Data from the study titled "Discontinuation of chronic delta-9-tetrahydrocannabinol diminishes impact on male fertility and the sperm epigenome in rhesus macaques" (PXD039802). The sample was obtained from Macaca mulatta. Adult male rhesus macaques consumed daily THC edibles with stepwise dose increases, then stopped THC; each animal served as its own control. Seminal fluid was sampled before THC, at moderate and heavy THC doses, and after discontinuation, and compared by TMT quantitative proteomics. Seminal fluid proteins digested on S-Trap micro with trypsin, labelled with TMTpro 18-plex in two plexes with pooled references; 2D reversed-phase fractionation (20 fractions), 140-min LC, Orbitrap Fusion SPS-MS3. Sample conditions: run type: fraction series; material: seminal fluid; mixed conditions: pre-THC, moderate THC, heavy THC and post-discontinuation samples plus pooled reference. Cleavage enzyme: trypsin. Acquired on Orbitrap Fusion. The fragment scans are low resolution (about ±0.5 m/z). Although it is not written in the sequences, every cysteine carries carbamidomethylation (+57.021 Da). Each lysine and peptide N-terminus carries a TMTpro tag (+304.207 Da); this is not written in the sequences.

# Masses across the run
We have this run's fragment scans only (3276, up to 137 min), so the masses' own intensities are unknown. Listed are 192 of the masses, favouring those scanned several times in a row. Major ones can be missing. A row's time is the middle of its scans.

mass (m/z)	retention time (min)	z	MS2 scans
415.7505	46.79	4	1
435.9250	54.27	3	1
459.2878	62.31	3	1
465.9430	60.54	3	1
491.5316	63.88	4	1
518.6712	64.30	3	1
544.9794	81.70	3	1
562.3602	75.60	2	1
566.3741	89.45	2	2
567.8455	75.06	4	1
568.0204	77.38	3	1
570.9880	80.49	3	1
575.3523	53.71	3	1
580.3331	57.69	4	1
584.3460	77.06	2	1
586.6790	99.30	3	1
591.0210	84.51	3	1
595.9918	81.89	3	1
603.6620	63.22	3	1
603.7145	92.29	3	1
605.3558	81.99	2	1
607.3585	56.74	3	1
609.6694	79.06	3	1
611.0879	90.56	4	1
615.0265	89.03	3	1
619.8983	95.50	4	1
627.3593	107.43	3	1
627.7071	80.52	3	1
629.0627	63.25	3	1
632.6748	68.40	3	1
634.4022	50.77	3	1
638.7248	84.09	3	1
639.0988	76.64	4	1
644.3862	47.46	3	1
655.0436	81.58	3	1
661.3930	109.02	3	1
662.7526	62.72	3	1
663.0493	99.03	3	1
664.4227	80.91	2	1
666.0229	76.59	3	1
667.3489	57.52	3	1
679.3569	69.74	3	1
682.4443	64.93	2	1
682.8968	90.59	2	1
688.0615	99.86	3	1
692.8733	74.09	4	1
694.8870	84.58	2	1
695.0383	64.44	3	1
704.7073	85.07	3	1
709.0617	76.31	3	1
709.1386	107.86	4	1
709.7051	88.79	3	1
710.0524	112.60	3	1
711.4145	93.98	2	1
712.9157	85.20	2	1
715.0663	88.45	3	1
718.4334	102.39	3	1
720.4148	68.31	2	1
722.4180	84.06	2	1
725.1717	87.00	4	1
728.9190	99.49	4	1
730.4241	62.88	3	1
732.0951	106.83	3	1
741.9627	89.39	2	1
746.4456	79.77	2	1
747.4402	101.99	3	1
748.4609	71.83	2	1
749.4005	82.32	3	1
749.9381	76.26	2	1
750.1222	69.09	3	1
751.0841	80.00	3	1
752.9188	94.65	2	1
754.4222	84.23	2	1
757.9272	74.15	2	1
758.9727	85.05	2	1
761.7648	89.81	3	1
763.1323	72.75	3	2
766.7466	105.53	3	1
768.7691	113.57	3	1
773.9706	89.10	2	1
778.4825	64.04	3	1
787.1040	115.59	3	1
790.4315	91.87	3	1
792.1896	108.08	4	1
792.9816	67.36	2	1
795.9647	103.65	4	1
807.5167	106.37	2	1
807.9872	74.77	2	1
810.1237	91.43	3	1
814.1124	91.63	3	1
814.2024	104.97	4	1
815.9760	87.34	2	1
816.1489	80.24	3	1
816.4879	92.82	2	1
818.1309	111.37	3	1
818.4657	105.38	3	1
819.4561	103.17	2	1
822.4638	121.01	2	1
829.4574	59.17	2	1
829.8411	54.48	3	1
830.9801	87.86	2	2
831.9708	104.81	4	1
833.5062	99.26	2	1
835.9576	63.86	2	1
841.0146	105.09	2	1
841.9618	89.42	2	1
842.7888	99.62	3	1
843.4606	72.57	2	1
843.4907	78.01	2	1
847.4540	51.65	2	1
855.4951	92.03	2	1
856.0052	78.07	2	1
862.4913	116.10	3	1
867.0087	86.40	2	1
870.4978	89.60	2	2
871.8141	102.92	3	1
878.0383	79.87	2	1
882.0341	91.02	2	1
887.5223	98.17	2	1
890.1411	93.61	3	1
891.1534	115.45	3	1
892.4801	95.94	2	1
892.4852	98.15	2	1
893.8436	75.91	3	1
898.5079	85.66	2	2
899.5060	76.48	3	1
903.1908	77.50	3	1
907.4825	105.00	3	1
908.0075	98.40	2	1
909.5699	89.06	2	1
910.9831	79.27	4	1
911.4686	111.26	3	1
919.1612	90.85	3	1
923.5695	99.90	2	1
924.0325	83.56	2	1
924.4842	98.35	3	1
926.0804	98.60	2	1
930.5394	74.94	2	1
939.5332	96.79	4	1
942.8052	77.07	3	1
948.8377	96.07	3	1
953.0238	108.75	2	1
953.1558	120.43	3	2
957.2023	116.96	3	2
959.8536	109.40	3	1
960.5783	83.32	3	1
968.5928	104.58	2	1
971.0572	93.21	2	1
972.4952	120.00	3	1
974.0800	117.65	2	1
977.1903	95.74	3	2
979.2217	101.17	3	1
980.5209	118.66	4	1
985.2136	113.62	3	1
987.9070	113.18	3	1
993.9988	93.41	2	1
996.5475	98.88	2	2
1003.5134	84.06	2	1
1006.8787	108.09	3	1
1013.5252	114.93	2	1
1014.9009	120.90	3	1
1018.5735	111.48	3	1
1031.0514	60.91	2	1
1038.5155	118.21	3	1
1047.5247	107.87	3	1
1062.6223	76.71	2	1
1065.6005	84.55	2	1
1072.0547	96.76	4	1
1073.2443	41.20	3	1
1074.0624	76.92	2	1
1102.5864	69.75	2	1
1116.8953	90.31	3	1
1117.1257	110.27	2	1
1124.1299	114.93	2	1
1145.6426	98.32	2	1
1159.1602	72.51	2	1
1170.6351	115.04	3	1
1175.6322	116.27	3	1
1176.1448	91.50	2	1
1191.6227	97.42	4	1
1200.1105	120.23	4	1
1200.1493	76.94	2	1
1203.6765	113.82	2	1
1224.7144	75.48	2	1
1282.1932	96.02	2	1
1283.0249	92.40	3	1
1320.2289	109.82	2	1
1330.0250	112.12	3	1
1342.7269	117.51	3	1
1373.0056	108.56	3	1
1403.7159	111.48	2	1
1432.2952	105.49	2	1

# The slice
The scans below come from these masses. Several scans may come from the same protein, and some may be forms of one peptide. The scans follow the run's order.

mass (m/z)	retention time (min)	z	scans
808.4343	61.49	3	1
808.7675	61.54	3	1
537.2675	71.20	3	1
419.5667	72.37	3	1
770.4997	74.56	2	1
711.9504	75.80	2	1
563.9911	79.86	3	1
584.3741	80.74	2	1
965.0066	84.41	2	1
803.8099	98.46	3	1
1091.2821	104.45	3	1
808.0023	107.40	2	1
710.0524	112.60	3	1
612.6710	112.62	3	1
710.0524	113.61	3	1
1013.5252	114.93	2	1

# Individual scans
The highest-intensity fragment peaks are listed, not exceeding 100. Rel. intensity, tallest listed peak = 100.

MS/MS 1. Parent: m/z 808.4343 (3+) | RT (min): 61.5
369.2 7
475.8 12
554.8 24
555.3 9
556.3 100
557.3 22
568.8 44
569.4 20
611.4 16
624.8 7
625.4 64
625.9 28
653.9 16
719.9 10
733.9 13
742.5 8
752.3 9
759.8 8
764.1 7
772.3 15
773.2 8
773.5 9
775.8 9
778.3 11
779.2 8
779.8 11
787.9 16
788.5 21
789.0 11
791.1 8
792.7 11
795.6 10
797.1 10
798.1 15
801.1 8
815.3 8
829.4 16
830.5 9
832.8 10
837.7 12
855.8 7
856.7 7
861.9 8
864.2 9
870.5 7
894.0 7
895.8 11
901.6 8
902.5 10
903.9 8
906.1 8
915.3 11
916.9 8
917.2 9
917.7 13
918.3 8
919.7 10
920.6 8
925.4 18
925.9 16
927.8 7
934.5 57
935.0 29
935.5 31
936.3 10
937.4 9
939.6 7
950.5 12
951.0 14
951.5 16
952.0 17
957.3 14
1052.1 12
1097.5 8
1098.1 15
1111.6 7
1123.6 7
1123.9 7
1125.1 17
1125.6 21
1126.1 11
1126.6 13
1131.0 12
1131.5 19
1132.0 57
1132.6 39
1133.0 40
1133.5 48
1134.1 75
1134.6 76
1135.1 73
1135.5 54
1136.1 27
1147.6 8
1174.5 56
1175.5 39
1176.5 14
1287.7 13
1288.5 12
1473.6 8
ID: KVNWIGCQGSEPHFR
Estimated confidence: 99%
From: Sulfhydryl oxidase (QSOX1, H9YYW9)
Assignments: y4 (556.3), y6 (772.3), y7 (829.4), y8 (957.3), y10 (1174.5), y11 (1287.7), y12 (1473.6), b1^2+ (369.2), b3 (950.5), b3^2+ (475.8), b4^2+ (568.8), b5^2+ (625.4), b6^2+ (653.9), b7^2+ (733.9), b8^2+ (798.1), b11^2+ (934.5), b13^2+ (1052.1), b14^2+ (1125.1), y8-H2O (939.6), y4 isotope (557.3), y6 isotope (773.2), y7 isotope (830.5), y10 isotope (1175.5), y11 isotope (1288.5)

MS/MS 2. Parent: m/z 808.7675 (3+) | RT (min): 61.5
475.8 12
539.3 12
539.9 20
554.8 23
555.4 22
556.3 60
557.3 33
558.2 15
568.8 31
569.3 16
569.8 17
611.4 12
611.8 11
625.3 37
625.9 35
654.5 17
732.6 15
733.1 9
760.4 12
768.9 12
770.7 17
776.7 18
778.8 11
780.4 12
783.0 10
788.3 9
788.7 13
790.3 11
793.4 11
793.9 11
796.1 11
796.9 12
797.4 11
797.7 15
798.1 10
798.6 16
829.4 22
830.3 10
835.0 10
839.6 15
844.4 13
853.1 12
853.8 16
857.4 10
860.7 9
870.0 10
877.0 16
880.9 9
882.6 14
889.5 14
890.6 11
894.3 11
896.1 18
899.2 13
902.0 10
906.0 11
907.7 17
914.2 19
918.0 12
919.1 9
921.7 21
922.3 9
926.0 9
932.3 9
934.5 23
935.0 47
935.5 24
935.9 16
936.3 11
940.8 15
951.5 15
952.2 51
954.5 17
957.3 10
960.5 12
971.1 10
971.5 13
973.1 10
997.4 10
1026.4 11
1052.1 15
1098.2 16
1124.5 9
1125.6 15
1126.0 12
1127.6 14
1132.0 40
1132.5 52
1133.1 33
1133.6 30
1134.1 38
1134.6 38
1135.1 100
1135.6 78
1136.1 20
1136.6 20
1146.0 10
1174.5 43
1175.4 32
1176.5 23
ID: KVNWIGCQGSEPHFR as its M+1 isotope
Estimated confidence: 75%
Next best: KVN[Deamidated]WIGCQGSEPHFR, 25%
From: Sulfhydryl oxidase (QSOX1, H9YYW9)
Assignments (top candidate): y4 (556.3), y7 (829.4), y8 (957.3), y10 (1174.5), b4^2+ (568.8), b5^2+ (625.3), b10^2+ (870.0), b11^2+ (935.0), y7 isotope (830.3), y10 isotope (1175.4)

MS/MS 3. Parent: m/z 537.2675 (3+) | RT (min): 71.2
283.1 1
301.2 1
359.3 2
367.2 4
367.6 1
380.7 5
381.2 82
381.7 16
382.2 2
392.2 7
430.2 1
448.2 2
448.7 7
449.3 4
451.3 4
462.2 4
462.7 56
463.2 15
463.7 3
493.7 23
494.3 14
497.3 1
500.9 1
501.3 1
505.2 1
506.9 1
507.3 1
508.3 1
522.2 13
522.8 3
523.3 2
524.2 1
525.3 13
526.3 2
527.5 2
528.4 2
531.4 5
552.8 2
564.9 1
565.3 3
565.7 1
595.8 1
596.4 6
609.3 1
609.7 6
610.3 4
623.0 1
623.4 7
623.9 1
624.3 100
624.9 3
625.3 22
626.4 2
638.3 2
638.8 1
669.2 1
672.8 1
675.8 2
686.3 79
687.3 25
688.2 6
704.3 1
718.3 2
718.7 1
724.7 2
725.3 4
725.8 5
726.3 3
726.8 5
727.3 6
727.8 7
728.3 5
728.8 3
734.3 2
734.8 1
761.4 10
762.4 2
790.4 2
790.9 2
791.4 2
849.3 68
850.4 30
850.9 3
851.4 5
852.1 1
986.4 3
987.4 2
ID: GYVHYFFGCR
Estimated confidence: 99%
From: Sulfhydryl oxidase (QSOX1, H9YYW9)
Assignments: y3 (392.2), y5 (686.3), y6 (849.3), y7 (986.4), y7^2+ (493.7), y9^2+ (624.9), b2 (525.3), b3 (624.3), b4 (761.4), b4^2+ (381.2), b5^2+ (462.7), b7^2+ (609.7), b8^2+ (638.3), b9^2+ (718.3), y4-NH3 (522.2), a3 (596.4), b2 isotope (526.3), y5 isotope (687.3), b4 isotope (762.4), y6 isotope (850.4), y7 isotope (987.4)

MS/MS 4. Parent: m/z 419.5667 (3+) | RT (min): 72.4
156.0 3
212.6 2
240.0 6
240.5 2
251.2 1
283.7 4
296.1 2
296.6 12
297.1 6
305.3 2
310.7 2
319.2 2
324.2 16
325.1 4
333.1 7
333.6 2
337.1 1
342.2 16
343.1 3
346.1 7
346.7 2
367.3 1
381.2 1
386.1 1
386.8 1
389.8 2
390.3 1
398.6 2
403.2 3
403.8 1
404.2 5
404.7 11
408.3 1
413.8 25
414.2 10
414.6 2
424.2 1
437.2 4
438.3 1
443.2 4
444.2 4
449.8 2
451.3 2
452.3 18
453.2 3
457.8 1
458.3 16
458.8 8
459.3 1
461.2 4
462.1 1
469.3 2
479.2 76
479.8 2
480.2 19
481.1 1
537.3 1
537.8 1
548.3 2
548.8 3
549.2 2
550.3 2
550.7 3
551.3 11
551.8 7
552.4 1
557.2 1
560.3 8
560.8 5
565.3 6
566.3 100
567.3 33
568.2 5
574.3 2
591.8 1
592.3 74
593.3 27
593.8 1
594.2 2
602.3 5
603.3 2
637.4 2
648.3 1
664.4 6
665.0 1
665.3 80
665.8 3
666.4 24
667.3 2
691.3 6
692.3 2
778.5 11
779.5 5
ID: FNVLHWH
Estimated confidence: 99%
From: Beta-hexosaminidase (HEXB, A0A5F7ZGX4)
Assignments: y1 (156.0), y2 (342.2), y3 (479.2), y4 (592.3), y4^2+ (296.6), y5 (691.3), y5^2+ (346.1), y6^2+ (403.2), b1 (452.3), b2 (566.3), b3 (665.3), b4 (778.5), b4^2+ (389.8), b5^2+ (458.3), b6^2+ (551.3), y2-H2O (324.2), y3-H2O (461.2), b2-NH3 (549.2), prec-H2O^3+ (413.8), b1 isotope (453.2), y3-H2O isotope (462.1), b2 isotope (567.3), y4 isotope (593.3), y5 isotope (692.3), b4 isotope (779.5)

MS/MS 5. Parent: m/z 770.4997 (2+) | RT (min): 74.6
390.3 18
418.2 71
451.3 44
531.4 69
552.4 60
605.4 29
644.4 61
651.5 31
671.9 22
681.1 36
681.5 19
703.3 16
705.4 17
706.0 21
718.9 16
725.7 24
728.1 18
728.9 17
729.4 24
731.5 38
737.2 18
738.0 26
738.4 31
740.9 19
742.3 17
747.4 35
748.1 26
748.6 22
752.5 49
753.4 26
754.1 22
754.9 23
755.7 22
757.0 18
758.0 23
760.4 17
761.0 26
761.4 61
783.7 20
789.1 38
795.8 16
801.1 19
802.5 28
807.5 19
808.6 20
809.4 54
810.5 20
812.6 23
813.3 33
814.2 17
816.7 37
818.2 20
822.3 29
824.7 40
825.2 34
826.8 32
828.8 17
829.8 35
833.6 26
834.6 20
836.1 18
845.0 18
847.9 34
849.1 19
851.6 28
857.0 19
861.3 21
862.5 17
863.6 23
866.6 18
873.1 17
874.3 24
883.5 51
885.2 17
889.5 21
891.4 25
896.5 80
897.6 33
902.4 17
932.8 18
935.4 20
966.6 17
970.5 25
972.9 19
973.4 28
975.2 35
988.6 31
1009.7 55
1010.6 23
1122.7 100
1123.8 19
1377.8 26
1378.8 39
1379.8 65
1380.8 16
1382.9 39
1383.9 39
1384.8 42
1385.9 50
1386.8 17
ID: IILSGTVTK
Estimated confidence: 99%
From: Protein CREG1 (CREG1, H9EWY6)
Assignments: y1 (451.3), y2 (552.4), y3 (651.5), y4 (752.5), y5 (809.4), y6 (896.5), y7 (1009.7), y8 (1122.7), b1 (418.2), b2 (531.4), b3 (644.4), b4 (731.5), b6 (889.5), b7 (988.6), a1 (390.3), prec-H2O^2+ (761.4), y4 isotope (753.4), y5 isotope (810.5), y6 isotope (897.6), y7 isotope (1010.6), y8 isotope (1123.8)

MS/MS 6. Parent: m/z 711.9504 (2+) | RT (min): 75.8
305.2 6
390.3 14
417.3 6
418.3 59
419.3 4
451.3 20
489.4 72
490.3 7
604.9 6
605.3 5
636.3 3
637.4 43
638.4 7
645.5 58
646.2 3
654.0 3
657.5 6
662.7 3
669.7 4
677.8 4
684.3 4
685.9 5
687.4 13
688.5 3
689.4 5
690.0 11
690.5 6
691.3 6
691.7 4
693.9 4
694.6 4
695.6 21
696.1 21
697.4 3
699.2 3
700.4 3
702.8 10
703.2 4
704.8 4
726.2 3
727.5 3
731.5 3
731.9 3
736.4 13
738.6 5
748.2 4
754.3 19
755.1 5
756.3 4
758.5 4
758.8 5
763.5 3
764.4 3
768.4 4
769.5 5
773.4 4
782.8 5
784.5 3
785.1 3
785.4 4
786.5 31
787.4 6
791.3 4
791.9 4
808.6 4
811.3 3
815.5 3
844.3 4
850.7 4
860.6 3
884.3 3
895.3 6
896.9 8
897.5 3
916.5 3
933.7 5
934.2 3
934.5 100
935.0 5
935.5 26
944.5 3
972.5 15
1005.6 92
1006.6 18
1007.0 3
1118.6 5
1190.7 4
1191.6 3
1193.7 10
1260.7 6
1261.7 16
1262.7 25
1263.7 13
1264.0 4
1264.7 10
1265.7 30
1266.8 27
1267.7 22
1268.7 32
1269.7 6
ID: IAPTVWK
Estimated confidence: 99%
From: Sulfhydryl oxidase (QSOX1, H9YYW9)
Assignments: y1 (451.3), y2 (637.4), y3 (736.4), y5 (934.5), y6 (1005.6), b1 (418.3), b2 (489.4), b4 (687.4), b5 (786.5), b6 (972.5), y5-H2O (916.5), b5-H2O (768.4), a1 (390.3), a5 (758.5), prec-H2O^2+ (702.8), b2 isotope (490.3), y2 isotope (638.4), b4 isotope (688.5), b5 isotope (787.4), y6 isotope (1006.6)

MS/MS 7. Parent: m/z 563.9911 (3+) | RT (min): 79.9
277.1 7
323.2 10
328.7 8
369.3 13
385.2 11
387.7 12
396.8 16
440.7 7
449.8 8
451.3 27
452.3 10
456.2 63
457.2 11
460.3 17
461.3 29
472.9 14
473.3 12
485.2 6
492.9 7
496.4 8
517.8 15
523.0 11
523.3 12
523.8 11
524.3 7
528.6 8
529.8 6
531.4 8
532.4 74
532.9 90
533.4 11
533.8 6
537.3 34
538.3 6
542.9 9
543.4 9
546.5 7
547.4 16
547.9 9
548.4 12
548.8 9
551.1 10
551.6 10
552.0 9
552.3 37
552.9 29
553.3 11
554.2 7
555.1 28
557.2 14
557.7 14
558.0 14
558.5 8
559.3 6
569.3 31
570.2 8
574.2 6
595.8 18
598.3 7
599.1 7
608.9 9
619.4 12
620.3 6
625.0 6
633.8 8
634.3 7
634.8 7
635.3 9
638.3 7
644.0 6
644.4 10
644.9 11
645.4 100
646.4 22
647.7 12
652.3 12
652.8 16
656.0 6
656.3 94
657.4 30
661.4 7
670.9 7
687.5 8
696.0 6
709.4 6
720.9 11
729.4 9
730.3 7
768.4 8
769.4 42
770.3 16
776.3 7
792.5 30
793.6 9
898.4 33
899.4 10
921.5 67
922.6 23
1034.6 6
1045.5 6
ID: VQLFEISLSHGR
Estimated confidence: 99%
From: Arrestin domain-containing protein 1 (ARRDC1, H9ZFD9)
Assignments: y3 (369.3), y4 (456.2), y5 (569.3), y6 (656.3), y6^2+ (328.7), y7 (769.4), y7^2+ (385.2), y8 (898.4), y8^2+ (449.8), y9 (1045.5), y9^2+ (523.3), y11^2+ (644.0), b2 (532.4), b3 (645.4), b4 (792.5), b5 (921.5), b6 (1034.6), b6^2+ (517.8), b9^2+ (661.4), y6-H2O (638.3), b7-H2O^2+ or y5-NH3 (552.3), y4 isotope (457.2), y5 isotope (570.2), b3 isotope (646.4), y6 isotope (657.4), y7 isotope (770.3), b4 isotope (793.6), y8 isotope (899.4), b5 isotope (922.6)

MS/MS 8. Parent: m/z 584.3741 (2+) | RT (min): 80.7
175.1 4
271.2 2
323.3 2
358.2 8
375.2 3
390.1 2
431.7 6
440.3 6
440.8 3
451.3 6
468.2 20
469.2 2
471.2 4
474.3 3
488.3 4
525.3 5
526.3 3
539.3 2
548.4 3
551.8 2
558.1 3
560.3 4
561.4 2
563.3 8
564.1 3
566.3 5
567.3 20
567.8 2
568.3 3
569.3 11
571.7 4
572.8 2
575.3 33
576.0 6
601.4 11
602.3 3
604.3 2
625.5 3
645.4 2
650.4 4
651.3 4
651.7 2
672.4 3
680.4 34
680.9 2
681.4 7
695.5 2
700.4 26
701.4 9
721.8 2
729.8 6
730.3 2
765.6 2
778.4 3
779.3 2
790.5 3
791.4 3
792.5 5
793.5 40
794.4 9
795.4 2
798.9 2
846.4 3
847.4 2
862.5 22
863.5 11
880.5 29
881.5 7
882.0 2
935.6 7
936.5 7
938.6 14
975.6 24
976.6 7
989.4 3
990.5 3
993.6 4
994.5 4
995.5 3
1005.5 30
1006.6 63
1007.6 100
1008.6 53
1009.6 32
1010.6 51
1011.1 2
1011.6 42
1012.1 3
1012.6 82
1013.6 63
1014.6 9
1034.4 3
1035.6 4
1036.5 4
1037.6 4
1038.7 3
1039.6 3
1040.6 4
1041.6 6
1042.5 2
ID: YVLLSIR
Estimated confidence: 99%
From: Prolyl endopeptidase (PREP, H9FWT3)
Assignments: y1 (175.1), y3 (375.2), y4 (488.3), y5 (601.4), y6 (700.4), b1 (468.2), b2 (567.3), b3 (680.4), b4 (793.5), b5 (880.5), b6 (993.6), y2-NH3 (271.2), y3-NH3 (358.2), b5-H2O (862.5), b6-H2O (975.6), a1 (440.3), a2 (539.3), prec-H2O^2+ (575.3), b1 isotope (469.2), y5 isotope (602.3), y6 isotope (701.4), b4 isotope (794.4), b5-H2O isotope (863.5), b5 isotope (881.5), b6-H2O isotope (976.6)

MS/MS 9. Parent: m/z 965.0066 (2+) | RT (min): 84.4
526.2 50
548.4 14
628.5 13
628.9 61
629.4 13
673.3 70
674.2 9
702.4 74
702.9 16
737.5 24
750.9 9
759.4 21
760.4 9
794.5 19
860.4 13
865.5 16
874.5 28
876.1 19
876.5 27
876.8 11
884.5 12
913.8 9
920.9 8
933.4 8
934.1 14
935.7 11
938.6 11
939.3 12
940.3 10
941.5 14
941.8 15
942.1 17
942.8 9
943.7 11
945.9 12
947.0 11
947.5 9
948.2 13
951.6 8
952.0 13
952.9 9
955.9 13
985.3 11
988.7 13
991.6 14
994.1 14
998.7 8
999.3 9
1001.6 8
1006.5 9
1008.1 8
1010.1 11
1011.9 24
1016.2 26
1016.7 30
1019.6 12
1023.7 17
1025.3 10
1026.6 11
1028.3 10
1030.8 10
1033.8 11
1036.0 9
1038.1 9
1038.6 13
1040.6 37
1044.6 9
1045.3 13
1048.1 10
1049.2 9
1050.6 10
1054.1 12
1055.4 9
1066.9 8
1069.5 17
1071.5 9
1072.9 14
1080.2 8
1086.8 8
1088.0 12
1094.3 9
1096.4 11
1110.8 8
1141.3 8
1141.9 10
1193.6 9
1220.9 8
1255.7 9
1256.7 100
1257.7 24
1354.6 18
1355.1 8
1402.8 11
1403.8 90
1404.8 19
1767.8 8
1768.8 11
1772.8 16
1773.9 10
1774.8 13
ID: KFGVTDFPSCY
Estimated confidence: 99%
From: Sulfhydryl oxidase (QSOX1, H9YYW9)
Assignments: y4 (526.2), y5 (673.3), y9 (1045.3), b1 (737.5), b2 (884.5), b3 (941.5), b4 (1040.6), b6 (1256.7), b6^2+ (628.9), b7 (1403.8), b7^2+ (702.4), b4-NH3 (1023.7), y5 isotope (674.2), b6 isotope (1257.7), b7 isotope (1404.8)

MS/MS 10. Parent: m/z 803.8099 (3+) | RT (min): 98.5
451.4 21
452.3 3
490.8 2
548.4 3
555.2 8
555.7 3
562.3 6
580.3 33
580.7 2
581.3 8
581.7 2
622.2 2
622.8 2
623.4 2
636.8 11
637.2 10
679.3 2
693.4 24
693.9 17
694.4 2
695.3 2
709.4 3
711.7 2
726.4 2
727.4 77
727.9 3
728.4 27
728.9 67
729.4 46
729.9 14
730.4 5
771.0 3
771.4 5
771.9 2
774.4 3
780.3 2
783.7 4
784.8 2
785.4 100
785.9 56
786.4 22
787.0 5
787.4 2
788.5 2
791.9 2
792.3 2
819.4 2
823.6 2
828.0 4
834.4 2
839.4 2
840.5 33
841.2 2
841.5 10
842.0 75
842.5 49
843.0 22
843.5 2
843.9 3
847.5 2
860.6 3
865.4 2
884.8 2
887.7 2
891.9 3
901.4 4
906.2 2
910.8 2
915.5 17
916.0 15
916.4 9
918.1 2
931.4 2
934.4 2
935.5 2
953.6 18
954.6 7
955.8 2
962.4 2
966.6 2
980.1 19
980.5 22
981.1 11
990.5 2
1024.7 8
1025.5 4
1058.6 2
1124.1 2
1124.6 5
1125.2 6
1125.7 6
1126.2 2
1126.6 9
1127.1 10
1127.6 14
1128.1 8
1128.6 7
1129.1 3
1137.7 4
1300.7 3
ID: NKEEYLALIFEK
Estimated confidence: 99%
From: Sulfhydryl oxidase (QSOX1, H9YYW9)
Assignments: y1 (451.4), y2 (580.3), y3 (727.4), y4 (840.5), y5 (953.6), y6 (1024.7), y7 (1137.7), y8 (1300.7), b5^2+ (636.8), b6^2+ (693.4), b7^2+ (728.9), b8^2+ (785.4), b9^2+ (842.0), b10^2+ (915.5), b11^2+ (980.1), y2-H2O (562.3), y3-H2O (709.4), y1 isotope (452.3), y5 isotope (954.6), y6 isotope (1025.5)

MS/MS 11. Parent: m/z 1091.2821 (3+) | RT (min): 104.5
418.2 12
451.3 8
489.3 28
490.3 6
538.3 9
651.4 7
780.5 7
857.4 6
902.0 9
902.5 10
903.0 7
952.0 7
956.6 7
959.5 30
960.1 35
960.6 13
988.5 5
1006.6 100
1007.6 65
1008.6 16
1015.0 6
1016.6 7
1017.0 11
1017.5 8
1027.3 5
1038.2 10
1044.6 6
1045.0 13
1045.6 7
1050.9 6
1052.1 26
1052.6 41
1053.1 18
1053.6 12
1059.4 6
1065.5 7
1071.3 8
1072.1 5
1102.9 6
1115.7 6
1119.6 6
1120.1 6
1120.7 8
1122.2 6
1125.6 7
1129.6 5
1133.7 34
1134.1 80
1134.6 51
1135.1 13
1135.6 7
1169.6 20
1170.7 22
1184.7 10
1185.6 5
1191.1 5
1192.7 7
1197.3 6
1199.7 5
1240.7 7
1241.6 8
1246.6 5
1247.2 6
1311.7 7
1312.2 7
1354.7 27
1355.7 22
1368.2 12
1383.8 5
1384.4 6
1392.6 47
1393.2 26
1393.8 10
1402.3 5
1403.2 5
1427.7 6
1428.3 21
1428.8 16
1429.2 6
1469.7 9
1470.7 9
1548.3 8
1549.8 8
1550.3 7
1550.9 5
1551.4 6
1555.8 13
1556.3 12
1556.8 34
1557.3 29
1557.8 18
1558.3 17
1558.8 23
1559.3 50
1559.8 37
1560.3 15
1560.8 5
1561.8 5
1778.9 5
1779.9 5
ID: LAPGTIVEVWKDNAYPEELSK
Estimated confidence: 99%
From: Beta-hexosaminidase (HEXB, A0A5F7ZGX4)
Assignments: y1 (451.3), y2 (538.3), y3 (651.4), y4 (780.5), y6 (1006.6), y7 (1169.6), y8 (1240.7), y9 (1354.7), y10 (1469.7), y12^2+ (1045.0), y19^2+ (1392.6), y20^2+ (1428.3), b1 (418.2), b2 (489.3), b6 (857.4), b7 (956.6), b9 (1184.7), b11^2+ (902.5), b12^2+ (959.5), b13^2+ (1017.0), b14^2+ (1052.6), b15^2+ (1133.7), b17^2+ (1246.6), b19^2+ (1368.2), y6-H2O (988.5), b2 isotope (490.3), y6 isotope (1007.6), b9 isotope (1185.6), y9 isotope (1355.7), y10 isotope (1470.7)

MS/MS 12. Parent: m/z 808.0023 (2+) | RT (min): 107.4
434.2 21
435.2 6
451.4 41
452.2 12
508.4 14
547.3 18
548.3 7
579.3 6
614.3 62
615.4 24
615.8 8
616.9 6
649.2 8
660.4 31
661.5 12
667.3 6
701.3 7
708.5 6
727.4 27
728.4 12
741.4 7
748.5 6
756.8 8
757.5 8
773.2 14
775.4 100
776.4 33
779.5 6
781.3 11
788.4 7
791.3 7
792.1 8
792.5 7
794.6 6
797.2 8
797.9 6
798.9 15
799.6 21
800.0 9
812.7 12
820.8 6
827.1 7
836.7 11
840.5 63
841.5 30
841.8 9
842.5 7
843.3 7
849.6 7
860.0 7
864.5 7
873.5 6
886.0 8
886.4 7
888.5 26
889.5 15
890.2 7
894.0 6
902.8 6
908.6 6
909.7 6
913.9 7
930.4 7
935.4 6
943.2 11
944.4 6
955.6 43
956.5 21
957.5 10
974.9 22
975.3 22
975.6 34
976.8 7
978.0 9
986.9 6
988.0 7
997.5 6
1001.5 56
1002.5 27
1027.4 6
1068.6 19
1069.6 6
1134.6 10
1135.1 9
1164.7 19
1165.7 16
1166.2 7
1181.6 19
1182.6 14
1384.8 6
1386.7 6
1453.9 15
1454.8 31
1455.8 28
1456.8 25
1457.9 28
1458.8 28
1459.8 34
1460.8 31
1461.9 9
ID: ELLDLLYK
Estimated confidence: 99%
From: Adenosine deaminase (ADA, F7AJ20)
Assignments: y1 (451.4), y2 (614.3), y3 (727.4), y4 (840.5), y5 (955.6), y6 (1068.6), y7 (1181.6), b1 (434.2), b2 (547.3), b3 (660.4), b4 (775.4), b5 (888.5), b6 (1001.5), b7 (1164.7), b4-H2O (757.5), prec-H2O^2+ (798.9), b1 isotope (435.2), y1 isotope (452.2), b2 isotope (548.3), y2 isotope (615.4), b3 isotope (661.5), y3 isotope (728.4), b4 isotope (776.4), y4 isotope (841.5), b5 isotope (889.5), y5 isotope (956.5), b6 isotope (1002.5), y6 isotope (1069.6), b7 isotope (1165.7), y7 isotope (1182.6)

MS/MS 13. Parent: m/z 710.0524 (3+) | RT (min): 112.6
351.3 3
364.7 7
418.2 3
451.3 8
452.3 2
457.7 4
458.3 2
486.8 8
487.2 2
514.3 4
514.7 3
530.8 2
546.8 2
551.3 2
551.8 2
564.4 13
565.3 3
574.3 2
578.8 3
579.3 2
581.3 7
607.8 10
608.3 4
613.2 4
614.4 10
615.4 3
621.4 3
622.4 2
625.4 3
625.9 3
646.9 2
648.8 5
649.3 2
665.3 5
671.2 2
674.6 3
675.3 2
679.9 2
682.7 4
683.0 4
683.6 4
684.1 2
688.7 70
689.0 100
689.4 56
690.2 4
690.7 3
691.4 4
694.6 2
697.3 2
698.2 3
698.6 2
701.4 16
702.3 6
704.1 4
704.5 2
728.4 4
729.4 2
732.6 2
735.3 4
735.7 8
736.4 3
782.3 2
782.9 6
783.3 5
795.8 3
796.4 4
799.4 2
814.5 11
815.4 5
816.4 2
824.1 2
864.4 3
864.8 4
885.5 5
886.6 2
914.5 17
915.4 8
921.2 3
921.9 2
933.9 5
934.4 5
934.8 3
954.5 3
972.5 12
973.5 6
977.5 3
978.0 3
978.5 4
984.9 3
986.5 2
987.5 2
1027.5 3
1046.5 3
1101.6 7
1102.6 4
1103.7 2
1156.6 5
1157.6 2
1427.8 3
ID: IYM[Oxidation]ADLESALHYILR
Estimated confidence: 99%
From: Sulfhydryl oxidase (QSOX1, H9YYW9)
Assignments: y4 (564.4), y5 (701.4), y6 (814.5), y7 (885.5), y8 (972.5), y8^2+ (486.8), y9 (1101.6), y9^2+ (551.3), y10^2+ (607.8), b1 (418.2), b2 (581.3), b3 (728.4), b4 (799.4), b5 (914.5), b6 (1027.5), b7 (1156.6), b7^2+ (578.8), b10 (1427.8), b11^2+ (782.9), b14^2+ (977.5), y4 isotope (565.3), y5 isotope (702.3), b3 isotope (729.4), y6 isotope (815.4), y7 isotope (886.6), b5 isotope (915.4), y8 isotope (973.5), y9 isotope (1102.6), b7 isotope (1157.6)

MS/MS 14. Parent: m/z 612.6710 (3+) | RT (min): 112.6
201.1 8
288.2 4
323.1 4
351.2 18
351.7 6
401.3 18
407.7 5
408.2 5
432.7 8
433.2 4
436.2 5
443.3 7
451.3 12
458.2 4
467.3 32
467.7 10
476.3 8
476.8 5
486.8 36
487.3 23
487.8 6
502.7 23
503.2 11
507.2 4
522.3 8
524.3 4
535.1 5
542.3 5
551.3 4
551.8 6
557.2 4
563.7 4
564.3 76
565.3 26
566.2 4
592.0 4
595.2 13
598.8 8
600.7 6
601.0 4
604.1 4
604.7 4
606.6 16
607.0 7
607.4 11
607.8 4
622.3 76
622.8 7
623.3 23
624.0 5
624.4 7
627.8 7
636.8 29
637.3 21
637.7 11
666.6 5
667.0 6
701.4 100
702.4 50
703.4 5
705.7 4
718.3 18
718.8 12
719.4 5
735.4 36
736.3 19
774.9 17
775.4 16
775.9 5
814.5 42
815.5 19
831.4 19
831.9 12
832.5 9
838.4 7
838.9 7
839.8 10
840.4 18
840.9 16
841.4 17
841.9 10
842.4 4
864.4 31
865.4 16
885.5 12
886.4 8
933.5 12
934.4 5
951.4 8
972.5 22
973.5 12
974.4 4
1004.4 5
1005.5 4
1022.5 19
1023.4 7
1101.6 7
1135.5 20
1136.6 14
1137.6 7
Relative to scan 13, this peptide measures about 292.14 Da lighter. The peaks in common include scan 13's y4, y5, y6, y7, y8, y8^2+, y9 and y9^2+. Moved by the same mass: that scan's b3 to 436.2 (b1 here), b4 to 507.2 (b2 here), b5 to 622.3 (b3 here), b6 to 735.4 (b4 here), b7 to 864.4 (b5 here).
ID: MADLESALHYILR
Estimated confidence: 99%
From: Sulfhydryl oxidase (QSOX1, H9YYW9)
Assignments: y2 (288.2), y3 (401.3), y3^2+ (201.1), y4 (564.3), y5 (701.4), y5^2+ (351.2), y6 (814.5), y6^2+ (407.7), y7 (885.5), y7^2+ (443.3), y8 (972.5), y8^2+ (486.8), y9 (1101.6), y9^2+ (551.3), b1 (436.2), b2 (507.2), b3 (622.3), b4 (735.4), b5 (864.4), b6 (951.4), b6^2+ (476.3), b7 (1022.5), b8 (1135.5), b9^2+ (636.8), b10^2+ (718.3), b11^2+ (774.9), b12^2+ (831.4), b6-H2O (933.5), b6-H2O^2+ (467.3), b7-H2O^2+ (502.7), y4 isotope (565.3), y5 isotope (702.4), b4 isotope (736.3), y6 isotope (815.5), b5 isotope (865.4), y7 isotope (886.4), b6-H2O isotope (934.4), y8 isotope (973.5), b7 isotope (1023.4), b8 isotope (1136.6)

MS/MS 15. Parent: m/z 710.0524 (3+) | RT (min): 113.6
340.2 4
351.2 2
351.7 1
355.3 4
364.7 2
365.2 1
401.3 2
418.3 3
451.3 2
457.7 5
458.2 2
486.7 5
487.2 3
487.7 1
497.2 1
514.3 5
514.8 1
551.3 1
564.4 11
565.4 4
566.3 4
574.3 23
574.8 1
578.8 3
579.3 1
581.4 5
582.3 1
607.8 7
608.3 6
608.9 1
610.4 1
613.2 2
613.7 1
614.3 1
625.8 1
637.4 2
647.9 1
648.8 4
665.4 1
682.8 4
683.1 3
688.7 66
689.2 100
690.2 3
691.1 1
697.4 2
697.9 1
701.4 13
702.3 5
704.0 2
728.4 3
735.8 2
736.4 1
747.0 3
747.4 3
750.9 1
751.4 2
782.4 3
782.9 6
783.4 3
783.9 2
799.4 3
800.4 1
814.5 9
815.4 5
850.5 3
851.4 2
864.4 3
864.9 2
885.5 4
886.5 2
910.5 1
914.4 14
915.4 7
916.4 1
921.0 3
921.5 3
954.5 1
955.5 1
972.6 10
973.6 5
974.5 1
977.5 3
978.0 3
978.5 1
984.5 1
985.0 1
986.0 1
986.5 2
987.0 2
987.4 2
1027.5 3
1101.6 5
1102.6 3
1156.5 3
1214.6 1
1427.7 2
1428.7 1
Same precursor as scan 13. Shared peaks include scan 13's y4, y5, y6, y7, y8, y8^2+, y9 and y10^2+.
ID: IYM[Oxidation]ADLESALHYILR
Estimated confidence: 99%
From: Sulfhydryl oxidase (QSOX1, H9YYW9)
Assignments: y3 (401.3), y4 (564.4), y5 (701.4), y5^2+ (351.2), y6 (814.5), y7 (885.5), y8 (972.6), y8^2+ (486.7), y9 (1101.6), y10^2+ (607.8), b1 (418.3), b2 (581.4), b3 (728.4), b4 (799.4), b5 (914.4), b6 (1027.5), b7 (1156.5), b7^2+ (578.8), b11^2+ (782.9), b12^2+ (864.4), b13^2+ (921.0), b14^2+ (977.5), b9-H2O^2+ (648.8), y4 isotope (565.4), b2 isotope (582.3), y5 isotope (702.3), b4 isotope (800.4), y6 isotope (815.4), y7 isotope (886.5), b5 isotope (915.4), y8 isotope (973.6), y9 isotope (1102.6)

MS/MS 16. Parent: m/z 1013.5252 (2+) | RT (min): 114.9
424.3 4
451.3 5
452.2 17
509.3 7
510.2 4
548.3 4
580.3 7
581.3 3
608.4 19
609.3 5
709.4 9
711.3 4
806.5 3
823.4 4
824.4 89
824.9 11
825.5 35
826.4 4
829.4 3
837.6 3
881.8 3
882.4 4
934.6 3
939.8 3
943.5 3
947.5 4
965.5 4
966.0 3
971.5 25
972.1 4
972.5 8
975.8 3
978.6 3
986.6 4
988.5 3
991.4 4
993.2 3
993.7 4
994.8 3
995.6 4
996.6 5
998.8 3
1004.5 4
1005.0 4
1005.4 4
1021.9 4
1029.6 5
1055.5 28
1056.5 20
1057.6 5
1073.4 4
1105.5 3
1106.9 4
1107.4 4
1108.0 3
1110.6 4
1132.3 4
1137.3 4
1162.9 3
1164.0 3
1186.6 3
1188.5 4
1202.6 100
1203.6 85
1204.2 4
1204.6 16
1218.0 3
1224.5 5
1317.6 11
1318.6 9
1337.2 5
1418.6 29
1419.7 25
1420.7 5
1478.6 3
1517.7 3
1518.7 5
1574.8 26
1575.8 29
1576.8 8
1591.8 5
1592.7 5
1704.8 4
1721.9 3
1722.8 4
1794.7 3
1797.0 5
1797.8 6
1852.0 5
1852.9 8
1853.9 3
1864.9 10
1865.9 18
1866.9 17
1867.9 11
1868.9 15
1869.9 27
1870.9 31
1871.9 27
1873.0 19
ID: FGVTDFPSCYLLFR
Estimated confidence: 99%
From: Sulfhydryl oxidase (QSOX1, H9YYW9)
Assignments: y4 (548.3), y5 (711.3), y8 (1055.5), y9 (1202.6), y10 (1317.6), y11 (1418.6), y12 (1517.7), y13 (1574.8), b1 (452.2), b2 (509.3), b3 (608.4), b4 (709.4), b5 (824.4), b6 (971.5), b10 (1478.6), b11 (1591.8), b12 (1704.8), b13 (1852.0), b5-H2O (806.5), a1 (424.3), a3 (580.3), a6 (943.5), prec-H2O^2+ (1004.5), b3 isotope (609.3), y8 isotope (1056.5), y9 isotope (1203.6), y10 isotope (1318.6), y11 isotope (1419.7), y13 isotope (1575.8), b11 isotope (1592.7)

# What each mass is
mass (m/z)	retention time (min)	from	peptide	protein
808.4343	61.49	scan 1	KVNWIGCQGSEPHFR	QSOX1
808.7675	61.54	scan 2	KVNWIGCQGSEPHFR as its M+1 isotope (uncertain)	QSOX1
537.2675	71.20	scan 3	GYVHYFFGCR	QSOX1
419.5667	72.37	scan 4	FNVLHWH	HEXB
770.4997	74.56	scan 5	IILSGTVTK	CREG1
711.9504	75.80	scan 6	IAPTVWK	QSOX1
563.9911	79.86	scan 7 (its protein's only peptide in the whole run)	VQLFEISLSHGR	ARRDC1 (rests on one peptide)
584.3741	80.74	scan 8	YVLLSIR	PREP
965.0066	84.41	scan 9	KFGVTDFPSCY	QSOX1
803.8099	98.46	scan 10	NKEEYLALIFEK	QSOX1
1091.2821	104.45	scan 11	LAPGTIVEVWKDNAYPEELSK	HEXB
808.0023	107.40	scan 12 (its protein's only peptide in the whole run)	ELLDLLYK	ADA (rests on one peptide)
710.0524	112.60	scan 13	IYM[Oxidation]ADLESALHYILR	QSOX1
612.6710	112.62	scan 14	MADLESALHYILR	QSOX1
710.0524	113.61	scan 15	IYM[Oxidation]ADLESALHYILR	QSOX1
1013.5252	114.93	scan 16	FGVTDFPSCYLLFR	QSOX1

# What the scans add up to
- Scans 1, 2, 3, 6, 9, 10, 13, 14, 15 and 16: 8 peptides of Sulfhydryl oxidase (QSOX1, H9YYW9). These scans cover residues 183-194, 228-242, 286-292, 299-313, 387-401 and 441-450 of its 747 residues.
- Scans 4 and 11: 2 peptides of Beta-hexosaminidase (HEXB, A0A5F7ZGX4). These scans cover residues 232-238 and 416-436 of its 557 residues.